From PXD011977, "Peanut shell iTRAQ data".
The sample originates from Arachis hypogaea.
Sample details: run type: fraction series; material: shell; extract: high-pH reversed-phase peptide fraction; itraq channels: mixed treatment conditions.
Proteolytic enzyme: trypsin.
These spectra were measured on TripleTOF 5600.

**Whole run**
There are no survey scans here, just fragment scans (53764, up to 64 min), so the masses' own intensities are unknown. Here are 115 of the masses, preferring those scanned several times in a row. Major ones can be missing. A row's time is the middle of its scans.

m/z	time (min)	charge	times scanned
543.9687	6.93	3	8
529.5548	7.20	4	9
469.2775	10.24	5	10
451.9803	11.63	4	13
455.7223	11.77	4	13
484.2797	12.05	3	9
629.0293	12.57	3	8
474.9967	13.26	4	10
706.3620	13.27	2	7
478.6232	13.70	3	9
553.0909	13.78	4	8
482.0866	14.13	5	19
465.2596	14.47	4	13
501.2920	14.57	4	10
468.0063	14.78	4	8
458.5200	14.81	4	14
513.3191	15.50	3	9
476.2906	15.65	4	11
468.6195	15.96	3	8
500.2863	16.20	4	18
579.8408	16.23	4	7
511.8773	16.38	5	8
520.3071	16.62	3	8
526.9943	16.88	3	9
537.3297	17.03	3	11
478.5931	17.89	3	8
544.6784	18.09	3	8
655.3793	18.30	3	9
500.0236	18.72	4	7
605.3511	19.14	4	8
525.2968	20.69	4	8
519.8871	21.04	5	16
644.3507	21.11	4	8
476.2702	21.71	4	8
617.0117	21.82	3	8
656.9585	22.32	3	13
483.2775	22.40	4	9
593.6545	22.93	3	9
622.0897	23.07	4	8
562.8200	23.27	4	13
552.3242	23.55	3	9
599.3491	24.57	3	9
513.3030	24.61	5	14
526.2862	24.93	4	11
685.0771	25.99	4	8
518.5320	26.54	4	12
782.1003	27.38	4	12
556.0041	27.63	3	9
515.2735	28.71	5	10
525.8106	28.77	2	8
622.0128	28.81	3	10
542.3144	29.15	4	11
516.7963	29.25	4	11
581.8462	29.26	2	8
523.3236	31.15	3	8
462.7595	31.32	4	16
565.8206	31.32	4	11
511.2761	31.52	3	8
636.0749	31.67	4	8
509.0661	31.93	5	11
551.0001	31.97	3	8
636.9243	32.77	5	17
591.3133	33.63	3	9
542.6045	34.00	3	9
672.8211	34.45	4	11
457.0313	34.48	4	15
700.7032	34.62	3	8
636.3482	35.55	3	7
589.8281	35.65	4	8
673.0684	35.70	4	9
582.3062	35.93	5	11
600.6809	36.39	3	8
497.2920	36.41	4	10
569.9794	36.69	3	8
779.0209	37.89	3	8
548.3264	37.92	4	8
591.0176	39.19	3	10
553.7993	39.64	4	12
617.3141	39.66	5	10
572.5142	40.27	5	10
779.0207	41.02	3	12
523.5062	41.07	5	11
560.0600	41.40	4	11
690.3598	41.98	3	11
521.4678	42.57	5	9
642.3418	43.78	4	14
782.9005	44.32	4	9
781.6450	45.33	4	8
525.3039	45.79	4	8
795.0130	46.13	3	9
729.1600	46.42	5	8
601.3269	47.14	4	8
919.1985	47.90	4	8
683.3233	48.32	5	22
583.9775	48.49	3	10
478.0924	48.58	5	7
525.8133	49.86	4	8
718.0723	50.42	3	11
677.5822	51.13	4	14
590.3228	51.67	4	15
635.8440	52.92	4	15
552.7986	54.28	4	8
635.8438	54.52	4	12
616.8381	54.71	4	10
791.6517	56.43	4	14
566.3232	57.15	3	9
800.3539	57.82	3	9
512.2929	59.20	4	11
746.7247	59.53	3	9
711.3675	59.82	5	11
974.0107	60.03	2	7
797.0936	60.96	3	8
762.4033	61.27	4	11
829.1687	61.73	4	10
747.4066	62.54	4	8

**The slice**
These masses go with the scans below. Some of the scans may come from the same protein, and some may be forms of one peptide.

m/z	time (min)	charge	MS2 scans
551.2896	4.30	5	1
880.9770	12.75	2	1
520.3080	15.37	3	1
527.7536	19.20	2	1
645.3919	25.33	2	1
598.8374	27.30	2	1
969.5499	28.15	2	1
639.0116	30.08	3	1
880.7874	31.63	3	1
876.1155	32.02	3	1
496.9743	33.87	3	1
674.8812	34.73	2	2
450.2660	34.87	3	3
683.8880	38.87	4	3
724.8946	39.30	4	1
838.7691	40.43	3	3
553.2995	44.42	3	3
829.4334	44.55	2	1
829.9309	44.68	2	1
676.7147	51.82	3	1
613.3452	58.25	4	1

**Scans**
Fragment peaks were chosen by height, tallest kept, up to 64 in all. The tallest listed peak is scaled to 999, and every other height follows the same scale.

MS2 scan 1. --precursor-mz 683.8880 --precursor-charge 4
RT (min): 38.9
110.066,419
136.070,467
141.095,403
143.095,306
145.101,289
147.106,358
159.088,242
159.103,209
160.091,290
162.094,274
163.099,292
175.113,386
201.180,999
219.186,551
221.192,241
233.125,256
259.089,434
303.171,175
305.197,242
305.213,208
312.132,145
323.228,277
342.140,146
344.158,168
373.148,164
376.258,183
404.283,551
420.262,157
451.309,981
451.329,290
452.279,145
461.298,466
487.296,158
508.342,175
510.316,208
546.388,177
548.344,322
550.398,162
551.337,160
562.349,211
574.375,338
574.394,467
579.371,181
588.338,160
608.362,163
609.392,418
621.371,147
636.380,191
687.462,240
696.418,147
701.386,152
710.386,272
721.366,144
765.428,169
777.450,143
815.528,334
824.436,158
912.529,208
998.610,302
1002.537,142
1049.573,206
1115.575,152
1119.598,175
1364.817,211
Top candidate: [+304.2054]-VGLIQNSIALPTTAHFADQK[+304.2054]
Certainty: 90%
Labelled peaks:
404.28: b1
574.39: b3
461.30: b2
815.53: b5
998.61: b7-H2O
710.39: y10^2+
687.46: b4
562.35: y2-NH3
305.21: whole tag
912.53: b6-NH3
1049.57: y6
579.37: y2
546.39: a3
765.43: y4
701.39: y10-H2O^2+

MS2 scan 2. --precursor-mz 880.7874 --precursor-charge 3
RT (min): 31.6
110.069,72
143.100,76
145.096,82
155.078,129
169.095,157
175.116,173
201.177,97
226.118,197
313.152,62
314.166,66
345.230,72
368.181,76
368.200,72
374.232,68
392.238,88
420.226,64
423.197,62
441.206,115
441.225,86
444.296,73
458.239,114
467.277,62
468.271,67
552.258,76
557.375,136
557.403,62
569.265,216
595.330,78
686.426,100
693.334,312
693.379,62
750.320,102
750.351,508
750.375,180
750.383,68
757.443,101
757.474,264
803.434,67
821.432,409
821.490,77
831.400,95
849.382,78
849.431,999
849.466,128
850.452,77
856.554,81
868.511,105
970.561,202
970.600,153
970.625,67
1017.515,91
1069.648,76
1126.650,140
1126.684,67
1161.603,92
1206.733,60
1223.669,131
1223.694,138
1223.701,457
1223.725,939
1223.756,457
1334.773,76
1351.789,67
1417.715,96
Top candidate: [+304.2054]-SEGDGVPAGSQQPGVNVAELVVAR
Certainty: 99%
Labelled peaks:
849.43: b6
750.35: b5
1223.70: y12
821.43: a6
693.33: b4
569.27: internal-PAGSQQ
970.56: y9
226.12: internal-PAG
175.12: y1
1126.65: y11
557.38: y5
441.21: internal-SQQP
757.44: y7
686.43: y6
831.40: b6-H2O
1017.52: b8
392.24: b1
1069.65: y10
444.30: y4
345.23: y3
750.38: y23^3+
1351.79: y13
803.43: y16-H2O^2+
313.15: internal-PAGS

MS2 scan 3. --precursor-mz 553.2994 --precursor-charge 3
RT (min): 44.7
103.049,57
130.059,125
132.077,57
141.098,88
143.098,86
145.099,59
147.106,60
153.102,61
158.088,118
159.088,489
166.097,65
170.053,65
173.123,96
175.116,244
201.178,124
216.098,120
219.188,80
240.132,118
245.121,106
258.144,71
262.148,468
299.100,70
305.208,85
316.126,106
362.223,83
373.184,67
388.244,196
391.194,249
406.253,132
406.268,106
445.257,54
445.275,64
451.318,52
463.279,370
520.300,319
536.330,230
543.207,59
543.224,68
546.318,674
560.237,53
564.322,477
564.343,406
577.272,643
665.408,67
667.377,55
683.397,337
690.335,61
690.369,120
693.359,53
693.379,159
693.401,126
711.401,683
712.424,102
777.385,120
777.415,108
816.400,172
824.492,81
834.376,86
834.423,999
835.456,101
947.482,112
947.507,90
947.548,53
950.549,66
Top candidate: [+304.2054]-TGTFLGSLWESR
Certainty: 99%
Labelled peaks:
834.42: y7
711.40: b4
546.32: b3-H2O
577.27: y4
564.32: b3
262.15: y2
463.28: b2
391.19: y3
175.12: y1
536.33: a3
816.40: y7-H2O
693.38: b4-H2O
690.37: y5
777.39: y6
406.27: b1
245.12: y2-NH3
947.51: y8
824.49: b5
258.14: internal-LGS
373.18: y3-H2O
445.28: b2-H2O
560.24: y4-NH3

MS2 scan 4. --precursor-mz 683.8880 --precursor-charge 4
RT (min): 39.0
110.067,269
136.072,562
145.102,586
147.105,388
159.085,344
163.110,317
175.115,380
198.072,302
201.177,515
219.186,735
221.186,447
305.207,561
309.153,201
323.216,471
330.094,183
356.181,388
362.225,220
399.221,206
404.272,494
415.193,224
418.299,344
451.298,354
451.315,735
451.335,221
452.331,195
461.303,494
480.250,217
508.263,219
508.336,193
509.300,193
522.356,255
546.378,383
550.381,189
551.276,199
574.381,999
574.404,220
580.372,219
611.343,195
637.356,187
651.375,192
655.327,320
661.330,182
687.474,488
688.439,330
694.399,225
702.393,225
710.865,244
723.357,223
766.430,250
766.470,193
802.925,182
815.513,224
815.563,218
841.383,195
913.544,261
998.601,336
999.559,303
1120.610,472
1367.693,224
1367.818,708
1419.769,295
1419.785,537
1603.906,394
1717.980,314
Same precursor as scan 1 and at about the same time. The peaks in common include that scan's b2, b3, b4 and b5.
Top candidate: [+304.2054]-VGLIQNSIALPTTAHFADQK[+304.2054]
Certainty: 90%
Labelled peaks:
574.38: b3
451.32: y1
461.30: b2
687.47: b4
1120.61: y7
1603.91: y12
998.60: b7-H2O
999.56: b7-NH3
1419.77: y10
694.40: y3
815.51: b5

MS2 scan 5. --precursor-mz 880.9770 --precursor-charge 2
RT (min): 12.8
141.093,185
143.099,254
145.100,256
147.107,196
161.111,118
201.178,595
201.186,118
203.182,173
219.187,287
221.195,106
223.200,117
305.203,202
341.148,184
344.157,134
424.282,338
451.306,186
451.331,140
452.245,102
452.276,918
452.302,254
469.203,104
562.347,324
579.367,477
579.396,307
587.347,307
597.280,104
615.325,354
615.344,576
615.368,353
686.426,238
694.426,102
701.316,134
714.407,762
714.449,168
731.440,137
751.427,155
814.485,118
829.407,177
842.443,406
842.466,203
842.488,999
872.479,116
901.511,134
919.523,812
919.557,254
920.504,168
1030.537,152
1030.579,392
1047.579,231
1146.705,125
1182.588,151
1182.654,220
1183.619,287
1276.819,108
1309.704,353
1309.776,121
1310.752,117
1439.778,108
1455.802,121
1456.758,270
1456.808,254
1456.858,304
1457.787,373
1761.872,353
Top candidate: [+304.2054]-FYVQPAGDQK[+304.2054]
Certainty: 99%
Labelled peaks:
452.28: b1
919.52: y6
714.41: b3
615.34: b2
579.37: y2
1309.70: y9
424.28: a1
562.35: y2-NH3
587.35: a2
686.43: a3
1047.58: y7
842.47: b4
751.43: y4
1030.54: y7-NH3
1182.59: b8
901.51: y6-H2O
872.48: p-NH3^2+
469.20: internal-PAGDQ

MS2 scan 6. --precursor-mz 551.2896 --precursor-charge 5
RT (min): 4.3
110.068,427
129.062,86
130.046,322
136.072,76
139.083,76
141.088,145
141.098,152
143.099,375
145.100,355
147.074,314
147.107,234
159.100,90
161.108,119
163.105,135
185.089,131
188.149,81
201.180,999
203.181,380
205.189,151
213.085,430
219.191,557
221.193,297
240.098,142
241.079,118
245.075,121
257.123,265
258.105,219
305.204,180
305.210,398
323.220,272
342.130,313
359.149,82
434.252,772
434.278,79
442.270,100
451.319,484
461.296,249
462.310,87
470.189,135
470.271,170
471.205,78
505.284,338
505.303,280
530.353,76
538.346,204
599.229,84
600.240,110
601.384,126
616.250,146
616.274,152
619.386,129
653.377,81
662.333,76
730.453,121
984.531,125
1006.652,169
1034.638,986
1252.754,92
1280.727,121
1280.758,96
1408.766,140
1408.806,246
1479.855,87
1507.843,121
Top candidate: [+304.2054]-RK[+304.2054]EEEQVM[+15.9949]SNEDDSK[+304.2054]
Certainty: 90%
Labelled peaks:
451.32: y1
305.21: whole tag
1408.81: b6
538.35: y2
470.27: b6^3+
1280.73: b5
1507.84: b7
653.38: y3
662.33: b11^3+

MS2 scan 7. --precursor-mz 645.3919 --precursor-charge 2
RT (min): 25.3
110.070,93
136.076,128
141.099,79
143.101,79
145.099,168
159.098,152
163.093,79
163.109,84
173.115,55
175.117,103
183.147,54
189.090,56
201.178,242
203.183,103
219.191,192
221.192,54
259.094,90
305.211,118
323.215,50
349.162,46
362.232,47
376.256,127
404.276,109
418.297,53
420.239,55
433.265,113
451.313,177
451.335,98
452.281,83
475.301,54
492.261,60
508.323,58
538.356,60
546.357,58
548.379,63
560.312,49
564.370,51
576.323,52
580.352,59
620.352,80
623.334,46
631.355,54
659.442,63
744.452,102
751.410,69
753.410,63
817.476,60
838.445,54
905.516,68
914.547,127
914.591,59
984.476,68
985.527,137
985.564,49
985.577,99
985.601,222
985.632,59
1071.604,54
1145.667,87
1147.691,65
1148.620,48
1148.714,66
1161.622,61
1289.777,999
Top candidate: [+304.2054]-AGIIASLNAR
Certainty: 80%
Labelled peaks:
376.26: b1
914.55: y9
305.21: whole tag
433.27: b2
175.12: y1
659.44: b4
546.36: b3
631.36: y6
560.31: y5

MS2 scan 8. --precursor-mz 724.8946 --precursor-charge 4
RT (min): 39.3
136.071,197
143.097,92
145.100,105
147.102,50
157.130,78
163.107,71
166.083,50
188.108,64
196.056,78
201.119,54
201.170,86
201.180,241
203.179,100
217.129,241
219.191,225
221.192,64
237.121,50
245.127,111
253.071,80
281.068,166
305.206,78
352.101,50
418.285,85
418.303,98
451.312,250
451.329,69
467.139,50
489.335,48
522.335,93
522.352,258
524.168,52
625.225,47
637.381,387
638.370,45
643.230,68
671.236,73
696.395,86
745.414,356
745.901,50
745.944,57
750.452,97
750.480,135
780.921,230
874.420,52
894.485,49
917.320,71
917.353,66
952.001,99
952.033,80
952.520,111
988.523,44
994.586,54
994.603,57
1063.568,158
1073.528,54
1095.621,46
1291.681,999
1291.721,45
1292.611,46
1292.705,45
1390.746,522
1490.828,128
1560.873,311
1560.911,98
Top candidate: [+304.2054]-IATSRDDIDVVAINDPFIDAK[+304.2054]
Certainty: 99%
Labelled peaks:
1291.68: b9
1390.75: b10
637.38: y3
745.41: b11^2+
1560.87: b12
522.35: y2
451.31: y1
780.92: b12^2+
1063.57: b7
750.48: y4
245.13: internal-PF
952.00: b15^2+
418.30: b1
994.59: y6
894.49: b14^2+
489.34: b2

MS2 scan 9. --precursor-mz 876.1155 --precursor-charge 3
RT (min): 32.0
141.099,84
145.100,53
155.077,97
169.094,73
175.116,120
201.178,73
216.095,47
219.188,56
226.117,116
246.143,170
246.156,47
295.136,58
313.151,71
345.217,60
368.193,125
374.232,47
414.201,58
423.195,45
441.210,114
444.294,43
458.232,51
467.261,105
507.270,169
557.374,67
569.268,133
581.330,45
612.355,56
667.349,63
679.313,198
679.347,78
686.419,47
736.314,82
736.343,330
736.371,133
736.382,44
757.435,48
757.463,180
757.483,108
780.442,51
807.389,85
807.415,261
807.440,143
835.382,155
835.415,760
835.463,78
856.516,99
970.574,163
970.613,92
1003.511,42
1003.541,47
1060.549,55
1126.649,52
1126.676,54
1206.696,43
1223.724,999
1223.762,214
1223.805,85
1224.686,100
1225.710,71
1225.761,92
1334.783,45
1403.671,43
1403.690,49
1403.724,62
Top candidate: [+304.2054]-SDGDGVPAGSQQPGVNVAELVVAR
Certainty: 99%
Labelled peaks:
1223.72: y12
835.42: b6
736.34: b5
807.42: a6
679.31: b4
757.46: y7
507.27: b2
970.57: y9
569.27: internal-PAGSQQ
368.19: internal-PGVN
175.12: y1
226.12: internal-QP
441.21: internal-SQQP
467.26: internal-PGVNV
856.52: y8
313.15: internal-PAGS
557.37: y5
414.20: internal-NVAE
612.36: y12^2+
1060.55: y22^2+
1126.65: y11
246.16: y2
686.42: y6
444.29: y4
1403.67: b12
1206.70: y12-NH3
1003.51: b8

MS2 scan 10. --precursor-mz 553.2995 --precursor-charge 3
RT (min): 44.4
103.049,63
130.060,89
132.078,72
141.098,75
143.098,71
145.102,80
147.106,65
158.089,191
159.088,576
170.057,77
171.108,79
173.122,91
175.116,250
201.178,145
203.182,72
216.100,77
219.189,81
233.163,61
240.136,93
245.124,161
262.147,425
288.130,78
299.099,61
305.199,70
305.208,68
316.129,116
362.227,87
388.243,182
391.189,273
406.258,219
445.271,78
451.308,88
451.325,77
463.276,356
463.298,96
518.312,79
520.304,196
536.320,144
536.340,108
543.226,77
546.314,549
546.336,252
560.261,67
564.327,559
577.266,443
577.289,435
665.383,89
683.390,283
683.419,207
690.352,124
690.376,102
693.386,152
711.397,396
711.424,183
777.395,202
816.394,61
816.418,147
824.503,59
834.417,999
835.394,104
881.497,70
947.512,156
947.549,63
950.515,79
The same precursor as scan 3 and at about the same time. The peaks in common include that scan's b4, y1, y2, y3, y4, y6, y7 and y8.
Top candidate: [+304.2054]-TGTFLGSLWESR
Certainty: 99%
Labelled peaks:
834.42: y7
159.09: W immonium
564.33: b3
546.31: b3-H2O
577.27: y4
262.15: y2
711.40: b4
463.28: b2
391.19: y3
175.12: y1
406.26: b1
777.40: y6
158.09: y1-NH3
245.12: y2-NH3
947.51: y8
693.39: b4-H2O
690.35: y5
316.13: internal-WE
536.34: a3
950.52: b7-H2O
288.13: internal-WE-CO
445.27: b2-H2O
881.50: b6
305.21: whole tag
816.39: y7-H2O

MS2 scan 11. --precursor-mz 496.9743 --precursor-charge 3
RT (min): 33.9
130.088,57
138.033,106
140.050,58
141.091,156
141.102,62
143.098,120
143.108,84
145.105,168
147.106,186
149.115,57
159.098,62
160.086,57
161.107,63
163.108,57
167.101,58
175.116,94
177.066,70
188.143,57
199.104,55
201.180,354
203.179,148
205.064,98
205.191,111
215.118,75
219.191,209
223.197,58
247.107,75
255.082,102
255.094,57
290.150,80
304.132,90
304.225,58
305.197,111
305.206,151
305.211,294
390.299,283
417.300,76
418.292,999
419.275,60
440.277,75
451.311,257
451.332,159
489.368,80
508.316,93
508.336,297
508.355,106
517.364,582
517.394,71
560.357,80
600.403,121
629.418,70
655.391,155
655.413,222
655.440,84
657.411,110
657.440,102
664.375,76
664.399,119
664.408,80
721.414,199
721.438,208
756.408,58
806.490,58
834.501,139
Top candidate: [+304.2054]-IVM[+15.9949]GLFGK[+304.2054]
Certainty: 99%
Labelled peaks:
418.29: b1
517.36: b2
508.34: y2
305.21: whole tag
390.30: a1
451.31: y1
655.41: y3
721.41: b4
834.50: b5
664.40: b3
304.13: internal-VM[+15.9949]G
489.37: a2

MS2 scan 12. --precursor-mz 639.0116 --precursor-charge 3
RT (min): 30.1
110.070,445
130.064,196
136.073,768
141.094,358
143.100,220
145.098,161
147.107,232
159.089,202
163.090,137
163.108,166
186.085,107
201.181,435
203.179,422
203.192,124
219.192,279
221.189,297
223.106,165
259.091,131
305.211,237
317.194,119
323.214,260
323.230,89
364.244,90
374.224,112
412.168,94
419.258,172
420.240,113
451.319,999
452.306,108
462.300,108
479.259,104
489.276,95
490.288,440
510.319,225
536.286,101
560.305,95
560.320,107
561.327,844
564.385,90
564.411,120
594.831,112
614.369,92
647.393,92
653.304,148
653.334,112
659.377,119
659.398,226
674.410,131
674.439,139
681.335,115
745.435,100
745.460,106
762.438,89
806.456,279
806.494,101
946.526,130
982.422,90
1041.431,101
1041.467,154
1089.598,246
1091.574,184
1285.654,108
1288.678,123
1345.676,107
Top candidate: [+304.2054]-NAAIANSYFVASINR
Certainty: 99%
Labelled peaks:
561.33: b3
136.07: Y immonium
490.29: b2
806.46: y7
305.21: whole tag
1091.57: b8-H2O
419.26: b1
674.41: b4
946.53: b7
659.38: y6
462.30: a2
560.32: y5
745.46: b5
489.28: y4

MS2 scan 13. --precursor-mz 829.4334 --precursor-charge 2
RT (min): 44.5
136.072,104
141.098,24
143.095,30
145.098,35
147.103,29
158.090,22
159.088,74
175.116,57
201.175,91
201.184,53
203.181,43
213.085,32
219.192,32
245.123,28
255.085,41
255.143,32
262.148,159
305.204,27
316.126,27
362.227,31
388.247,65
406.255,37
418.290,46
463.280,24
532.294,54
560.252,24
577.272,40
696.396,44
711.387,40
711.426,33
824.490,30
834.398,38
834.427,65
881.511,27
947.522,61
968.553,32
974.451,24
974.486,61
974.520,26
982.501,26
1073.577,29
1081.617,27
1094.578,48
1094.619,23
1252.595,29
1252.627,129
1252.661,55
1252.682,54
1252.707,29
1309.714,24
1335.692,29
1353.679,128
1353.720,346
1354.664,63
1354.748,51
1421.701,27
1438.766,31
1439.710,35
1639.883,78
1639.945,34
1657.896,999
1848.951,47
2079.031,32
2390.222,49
Same neutral mass as scan 3, in a different charge state and at about the same time. Recurring here: scan 3's b2, b4, b5, y1, y2 and y4.
Top candidate: [+304.2054]-TGTFLGSLWESR
Certainty: 99%
Labelled peaks:
262.15: y2
1252.63: y11
175.12: y1
1094.58: y9
711.39: b4
577.27: y4
834.40: y7
406.26: b1
968.55: b7
824.49: b5
245.12: y2-NH3
881.51: b6
1081.62: b8
463.28: b2
560.25: y4-NH3
158.09: y1-NH3

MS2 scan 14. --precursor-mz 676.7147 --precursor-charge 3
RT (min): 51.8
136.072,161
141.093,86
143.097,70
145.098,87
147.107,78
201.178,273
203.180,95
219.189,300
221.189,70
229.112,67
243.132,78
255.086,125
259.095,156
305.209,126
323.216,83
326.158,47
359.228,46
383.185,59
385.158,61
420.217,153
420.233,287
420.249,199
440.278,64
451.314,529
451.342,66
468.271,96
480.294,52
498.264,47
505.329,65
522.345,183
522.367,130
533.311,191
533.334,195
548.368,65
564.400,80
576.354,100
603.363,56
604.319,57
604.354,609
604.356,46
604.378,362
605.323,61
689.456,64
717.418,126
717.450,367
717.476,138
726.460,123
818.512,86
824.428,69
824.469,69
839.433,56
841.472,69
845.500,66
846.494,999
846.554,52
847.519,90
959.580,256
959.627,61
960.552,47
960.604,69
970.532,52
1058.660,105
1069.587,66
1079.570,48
Top candidate: [+304.2054]-DLALELVEN[+0.9840]GFAK[+304.2054]
Certainty: 98%
Labelled peaks:
846.49: b5
451.31: y1
717.45: b4
420.23: b1
959.58: b6
522.35: y2
1058.66: b7
576.35: a3
841.47: y5
1069.59: y7
505.33: a2
689.46: a4
970.53: y6
604.36: b3

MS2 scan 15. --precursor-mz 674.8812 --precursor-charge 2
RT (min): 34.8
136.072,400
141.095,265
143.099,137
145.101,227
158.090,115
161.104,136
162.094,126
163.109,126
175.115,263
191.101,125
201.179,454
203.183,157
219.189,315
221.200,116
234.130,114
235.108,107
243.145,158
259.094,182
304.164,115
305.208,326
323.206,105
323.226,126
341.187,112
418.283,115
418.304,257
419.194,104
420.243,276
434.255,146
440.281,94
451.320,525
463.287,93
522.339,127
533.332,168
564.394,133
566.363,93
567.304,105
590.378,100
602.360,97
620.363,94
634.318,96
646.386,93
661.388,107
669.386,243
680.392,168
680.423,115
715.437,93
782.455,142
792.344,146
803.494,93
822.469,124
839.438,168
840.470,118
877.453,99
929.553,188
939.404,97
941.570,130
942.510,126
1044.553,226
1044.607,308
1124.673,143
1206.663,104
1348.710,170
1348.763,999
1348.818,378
Top candidate: [+304.2054]-DFLPFLHR
Certainty: 90%
Labelled peaks:
1348.76: p
420.24: b1
175.12: y1
669.39: y5
929.55: y7
680.39: b3
782.46: y6
158.09: y1-NH3
567.30: b2

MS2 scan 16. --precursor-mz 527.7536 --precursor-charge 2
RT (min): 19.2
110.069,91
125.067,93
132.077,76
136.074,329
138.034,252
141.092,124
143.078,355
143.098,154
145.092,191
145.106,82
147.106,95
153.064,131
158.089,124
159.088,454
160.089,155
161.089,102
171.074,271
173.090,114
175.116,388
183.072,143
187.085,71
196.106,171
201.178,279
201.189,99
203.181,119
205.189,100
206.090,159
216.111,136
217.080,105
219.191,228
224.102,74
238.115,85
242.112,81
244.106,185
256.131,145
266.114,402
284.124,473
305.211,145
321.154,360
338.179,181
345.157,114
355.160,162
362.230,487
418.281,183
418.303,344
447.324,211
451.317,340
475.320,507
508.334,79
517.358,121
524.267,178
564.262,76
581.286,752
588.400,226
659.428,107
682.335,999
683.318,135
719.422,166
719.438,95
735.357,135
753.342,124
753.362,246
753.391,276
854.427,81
Top candidate: [+42.0106]-ASTATGWYR
Certainty: 99%
Labelled peaks:
682.34: y5
581.29: y4
284.12: b3-H2O
175.12: y1
321.15: y2-NH3
136.07: Y immonium
753.36: y6
338.18: y2
524.27: y3
355.16: b4-H2O
735.36: y6-H2O
173.09: a2
345.16: internal-TGW
854.43: y7
564.26: y4-NH3

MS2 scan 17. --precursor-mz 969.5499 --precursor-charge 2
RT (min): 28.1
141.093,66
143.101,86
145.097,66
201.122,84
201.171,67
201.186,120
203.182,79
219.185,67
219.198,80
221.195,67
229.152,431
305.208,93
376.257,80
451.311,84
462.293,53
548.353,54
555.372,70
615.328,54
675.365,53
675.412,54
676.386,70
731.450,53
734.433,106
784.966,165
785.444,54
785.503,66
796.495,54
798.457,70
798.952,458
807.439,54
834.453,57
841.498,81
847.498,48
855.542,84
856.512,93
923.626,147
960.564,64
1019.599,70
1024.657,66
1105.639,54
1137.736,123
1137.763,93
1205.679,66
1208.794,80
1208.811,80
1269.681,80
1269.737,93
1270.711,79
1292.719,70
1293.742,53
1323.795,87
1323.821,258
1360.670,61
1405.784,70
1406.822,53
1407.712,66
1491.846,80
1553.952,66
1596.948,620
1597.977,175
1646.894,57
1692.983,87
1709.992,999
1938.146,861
Top candidate: [+304.2054]-SK[+304.2054]VTIADSGELPL
Certainty: 99%
Labelled peaks:
1709.99: b11
798.95: b10^2+
229.15: y2
1323.82: b7
923.63: b3
1137.74: b5
734.43: b9^2+
1692.98: b11-NH3
1208.79: b6
1024.66: b4
960.56: p-H2O^2+
615.33: y6

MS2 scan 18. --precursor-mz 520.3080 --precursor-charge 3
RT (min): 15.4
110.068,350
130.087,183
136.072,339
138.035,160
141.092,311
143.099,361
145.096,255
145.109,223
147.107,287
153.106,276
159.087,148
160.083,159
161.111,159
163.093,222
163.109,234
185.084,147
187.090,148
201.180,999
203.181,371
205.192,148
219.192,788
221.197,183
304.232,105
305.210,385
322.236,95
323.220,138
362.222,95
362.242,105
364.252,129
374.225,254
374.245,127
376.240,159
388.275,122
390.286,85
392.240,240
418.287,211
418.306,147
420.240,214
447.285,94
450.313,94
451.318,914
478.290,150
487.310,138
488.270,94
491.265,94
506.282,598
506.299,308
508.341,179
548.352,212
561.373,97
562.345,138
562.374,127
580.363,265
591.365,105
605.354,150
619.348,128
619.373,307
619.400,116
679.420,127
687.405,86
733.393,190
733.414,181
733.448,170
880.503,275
Top candidate: [+304.2054]-SNLNFVEK[+304.2054]
Certainty: 99%
Labelled peaks:
451.32: y1
506.28: b2
305.21: whole tag
619.37: b3
580.36: y2
392.24: b1
733.41: b4
478.29: a2
562.35: y2-H2O
364.25: a1
679.42: y3
591.37: a3
488.27: b2-H2O

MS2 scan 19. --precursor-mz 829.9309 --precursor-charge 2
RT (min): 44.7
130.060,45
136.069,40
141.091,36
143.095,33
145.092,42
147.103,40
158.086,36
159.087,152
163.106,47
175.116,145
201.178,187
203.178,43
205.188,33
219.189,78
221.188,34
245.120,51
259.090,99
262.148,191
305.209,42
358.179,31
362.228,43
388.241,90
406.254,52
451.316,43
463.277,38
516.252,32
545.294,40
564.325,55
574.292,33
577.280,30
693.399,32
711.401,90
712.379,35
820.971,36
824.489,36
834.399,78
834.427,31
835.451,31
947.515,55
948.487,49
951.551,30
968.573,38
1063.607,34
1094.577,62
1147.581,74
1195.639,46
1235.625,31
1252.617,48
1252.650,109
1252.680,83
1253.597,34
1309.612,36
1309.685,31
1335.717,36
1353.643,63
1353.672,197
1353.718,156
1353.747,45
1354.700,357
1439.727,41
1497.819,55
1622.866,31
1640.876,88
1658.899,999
Top candidate: no peptide assigned

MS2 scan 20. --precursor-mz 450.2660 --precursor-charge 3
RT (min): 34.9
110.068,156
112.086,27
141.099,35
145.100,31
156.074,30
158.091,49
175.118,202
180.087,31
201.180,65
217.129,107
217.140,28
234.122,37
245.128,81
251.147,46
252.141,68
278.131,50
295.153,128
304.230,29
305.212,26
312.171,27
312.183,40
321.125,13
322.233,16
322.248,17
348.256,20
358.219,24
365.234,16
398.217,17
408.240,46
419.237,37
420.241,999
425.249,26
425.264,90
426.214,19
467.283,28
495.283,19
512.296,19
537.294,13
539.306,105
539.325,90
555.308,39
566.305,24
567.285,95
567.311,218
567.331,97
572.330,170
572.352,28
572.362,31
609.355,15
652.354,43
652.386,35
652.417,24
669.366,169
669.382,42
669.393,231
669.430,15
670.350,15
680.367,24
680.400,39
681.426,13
The same neutral mass as scan 15, at another charge and at about the same time. Recurring here: that scan's b1, b2, b3, y1 and y5.
Top candidate: [+304.2054]-DFLPFLHR
Certainty: 99%
Labelled peaks:
420.24: b1
567.31: b2
175.12: y1
572.33: y4
110.07: H immonium
295.15: y2-NH3
539.31: a2
425.26: y3
245.13: internal-PF
158.09: y1-NH3
408.24: y3-NH3
652.35: y5-NH3
669.38: y5
312.18: y2
680.40: b3
555.31: y4-NH3
652.39: a3
305.21: whole tag
398.22: internal-FLH

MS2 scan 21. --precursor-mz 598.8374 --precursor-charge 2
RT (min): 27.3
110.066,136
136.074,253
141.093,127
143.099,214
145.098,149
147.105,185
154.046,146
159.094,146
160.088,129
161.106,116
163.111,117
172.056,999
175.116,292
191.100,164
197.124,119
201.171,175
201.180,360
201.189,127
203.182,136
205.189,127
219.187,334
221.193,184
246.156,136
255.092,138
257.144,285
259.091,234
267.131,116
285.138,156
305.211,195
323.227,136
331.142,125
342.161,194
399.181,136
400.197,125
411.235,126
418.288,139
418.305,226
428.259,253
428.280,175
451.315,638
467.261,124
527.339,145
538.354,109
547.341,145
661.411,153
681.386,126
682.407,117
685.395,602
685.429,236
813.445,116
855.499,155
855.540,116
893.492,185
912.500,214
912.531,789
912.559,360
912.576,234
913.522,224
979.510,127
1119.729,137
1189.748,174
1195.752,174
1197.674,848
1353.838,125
Top candidate: unidentified

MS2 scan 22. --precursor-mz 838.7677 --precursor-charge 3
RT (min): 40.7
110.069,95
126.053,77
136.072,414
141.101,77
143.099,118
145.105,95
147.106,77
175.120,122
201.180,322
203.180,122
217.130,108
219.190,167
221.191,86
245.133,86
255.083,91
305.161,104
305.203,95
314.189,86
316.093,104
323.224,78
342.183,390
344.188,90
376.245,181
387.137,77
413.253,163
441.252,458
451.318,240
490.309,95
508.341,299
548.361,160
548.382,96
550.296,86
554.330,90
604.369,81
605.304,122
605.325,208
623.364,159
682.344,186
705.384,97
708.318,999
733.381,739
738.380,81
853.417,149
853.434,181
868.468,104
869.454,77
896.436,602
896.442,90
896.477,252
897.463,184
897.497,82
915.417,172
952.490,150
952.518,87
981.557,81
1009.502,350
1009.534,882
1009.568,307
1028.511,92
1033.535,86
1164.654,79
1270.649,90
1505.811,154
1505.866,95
Top candidate: [+304.2054]-NMYSDILEIDNGSPLPK[+304.2054]
Certainty: 90%
Labelled peaks:
451.32: y1
915.42: b5
548.36: y2
1028.51: b6
1270.65: b8
550.30: b2

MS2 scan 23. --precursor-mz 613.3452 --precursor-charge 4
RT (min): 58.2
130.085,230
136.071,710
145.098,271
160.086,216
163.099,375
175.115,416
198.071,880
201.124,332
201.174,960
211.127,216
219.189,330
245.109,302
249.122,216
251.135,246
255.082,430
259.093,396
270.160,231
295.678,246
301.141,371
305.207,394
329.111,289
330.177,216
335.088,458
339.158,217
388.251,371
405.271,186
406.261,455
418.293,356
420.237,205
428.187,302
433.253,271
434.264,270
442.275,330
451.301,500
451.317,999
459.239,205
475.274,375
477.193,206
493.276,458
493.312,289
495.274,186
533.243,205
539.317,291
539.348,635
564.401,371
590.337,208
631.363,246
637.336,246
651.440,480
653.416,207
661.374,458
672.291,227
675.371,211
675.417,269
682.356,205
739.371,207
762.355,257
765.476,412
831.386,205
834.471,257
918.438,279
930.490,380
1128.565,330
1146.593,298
Top candidate: [+304.2054]-TSPPWGSELLEAINSLK[+304.2054]
Certainty: 99%
Labelled peaks:
451.32: y1
651.44: y3
406.26: b1
765.48: y4
930.49: b6
475.27: b2-H2O
564.40: y2
1128.57: b8-H2O
1146.59: b8
590.34: b3

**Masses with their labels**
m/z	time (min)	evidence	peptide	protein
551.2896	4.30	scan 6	[+304.2054]-RK[+304.2054]EEEQVM[+15.9949]SNEDDSK[+304.2054]	Beta-ureidopropionase (A0A445DRU5)
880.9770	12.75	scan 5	[+304.2054]-FYVQPAGDQK[+304.2054]	Ribonuclease (A0A444ZY78)
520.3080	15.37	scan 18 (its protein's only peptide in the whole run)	[+304.2054]-SNLNFVEK[+304.2054]	EF-hand domain-containing protein (A0A445BJR7) (rests on one peptide)
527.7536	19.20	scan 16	[+42.0106]-ASTATGWYR	Ribonuclease (A0A444ZY78)
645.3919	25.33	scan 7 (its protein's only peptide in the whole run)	[+304.2054]-AGIIASLNAR (uncertain)	DNA replication licensing factor MCM4 (A0A445E2W4), if the peptide is right (rests on one peptide)
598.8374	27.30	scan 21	unknown	-
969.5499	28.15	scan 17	[+304.2054]-SK[+304.2054]VTIADSGELPL	Peptidyl-prolyl cis-trans isomerase (A0A445EW07)
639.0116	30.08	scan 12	[+304.2054]-NAAIANSYFVASINR	Beta-ureidopropionase (A0A445DRU5)
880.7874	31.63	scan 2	[+304.2054]-SEGDGVPAGSQQPGVNVAELVVAR	Ribonuclease (A0A444ZY78)
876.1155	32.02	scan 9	[+304.2054]-SDGDGVPAGSQQPGVNVAELVVAR	a variant or close relative of Ribonuclease (A0A444ZY78)
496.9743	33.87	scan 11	[+304.2054]-IVM[+15.9949]GLFGK[+304.2054]	Peptidyl-prolyl cis-trans isomerase (A0A445EW07)
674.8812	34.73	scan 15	[+304.2054]-DFLPFLHR	Ribonuclease (A0A444ZY78)
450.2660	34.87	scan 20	[+304.2054]-DFLPFLHR	Ribonuclease (A0A444ZY78)
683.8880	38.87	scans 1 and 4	[+304.2054]-VGLIQNSIALPTTAHFADQK[+304.2054]	Beta-ureidopropionase (A0A445DRU5)
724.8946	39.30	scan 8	[+304.2054]-IATSRDDIDVVAINDPFIDAK[+304.2054]	Glyceraldehyde-3-phosphate dehydrogenase (A0A444Y0K0)
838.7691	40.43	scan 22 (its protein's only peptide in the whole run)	[+304.2054]-NMYSDILEIDNGSPLPK[+304.2054]	CNNM transmembrane domain-containing protein (A0A445DRN4) (rests on one peptide)
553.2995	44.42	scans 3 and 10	[+304.2054]-TGTFLGSLWESR	Ribonuclease (A0A444ZY78)
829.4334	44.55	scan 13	[+304.2054]-TGTFLGSLWESR	Ribonuclease (A0A444ZY78)
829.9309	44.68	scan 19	unknown	-
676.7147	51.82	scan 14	[+304.2054]-DLALELVEN[+0.9840]GFAK[+304.2054]	Ribonuclease (A0A444ZY78)
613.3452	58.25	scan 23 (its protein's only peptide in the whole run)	[+304.2054]-TSPPWGSELLEAINSLK[+304.2054]	Guanine nucleotide exchange factor SPIKE 1 (A0A444Z331) (rests on one peptide)

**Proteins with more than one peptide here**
- Scans 1, 4, 6 and 12: 3 peptides of Beta-ureidopropionase (Ahy_A03g011825, A0A445DRU5). These scans cover residues 6-20, 98-117 and 296-310 of its 520 residues.
- Scans 2, 3, 5, 9, 10, 13, 14, 15, 16 and 20: 7 peptides of Ribonuclease (Ahy_B03g063846, A0A444ZY78) or of its close relatives.
- Scans 11 and 17: 2 peptides of Peptidyl-prolyl cis-trans isomerase (Ahy_A01g004413, A0A445EW07). These scans cover residues 48-55 and 189-201 of its 201 residues.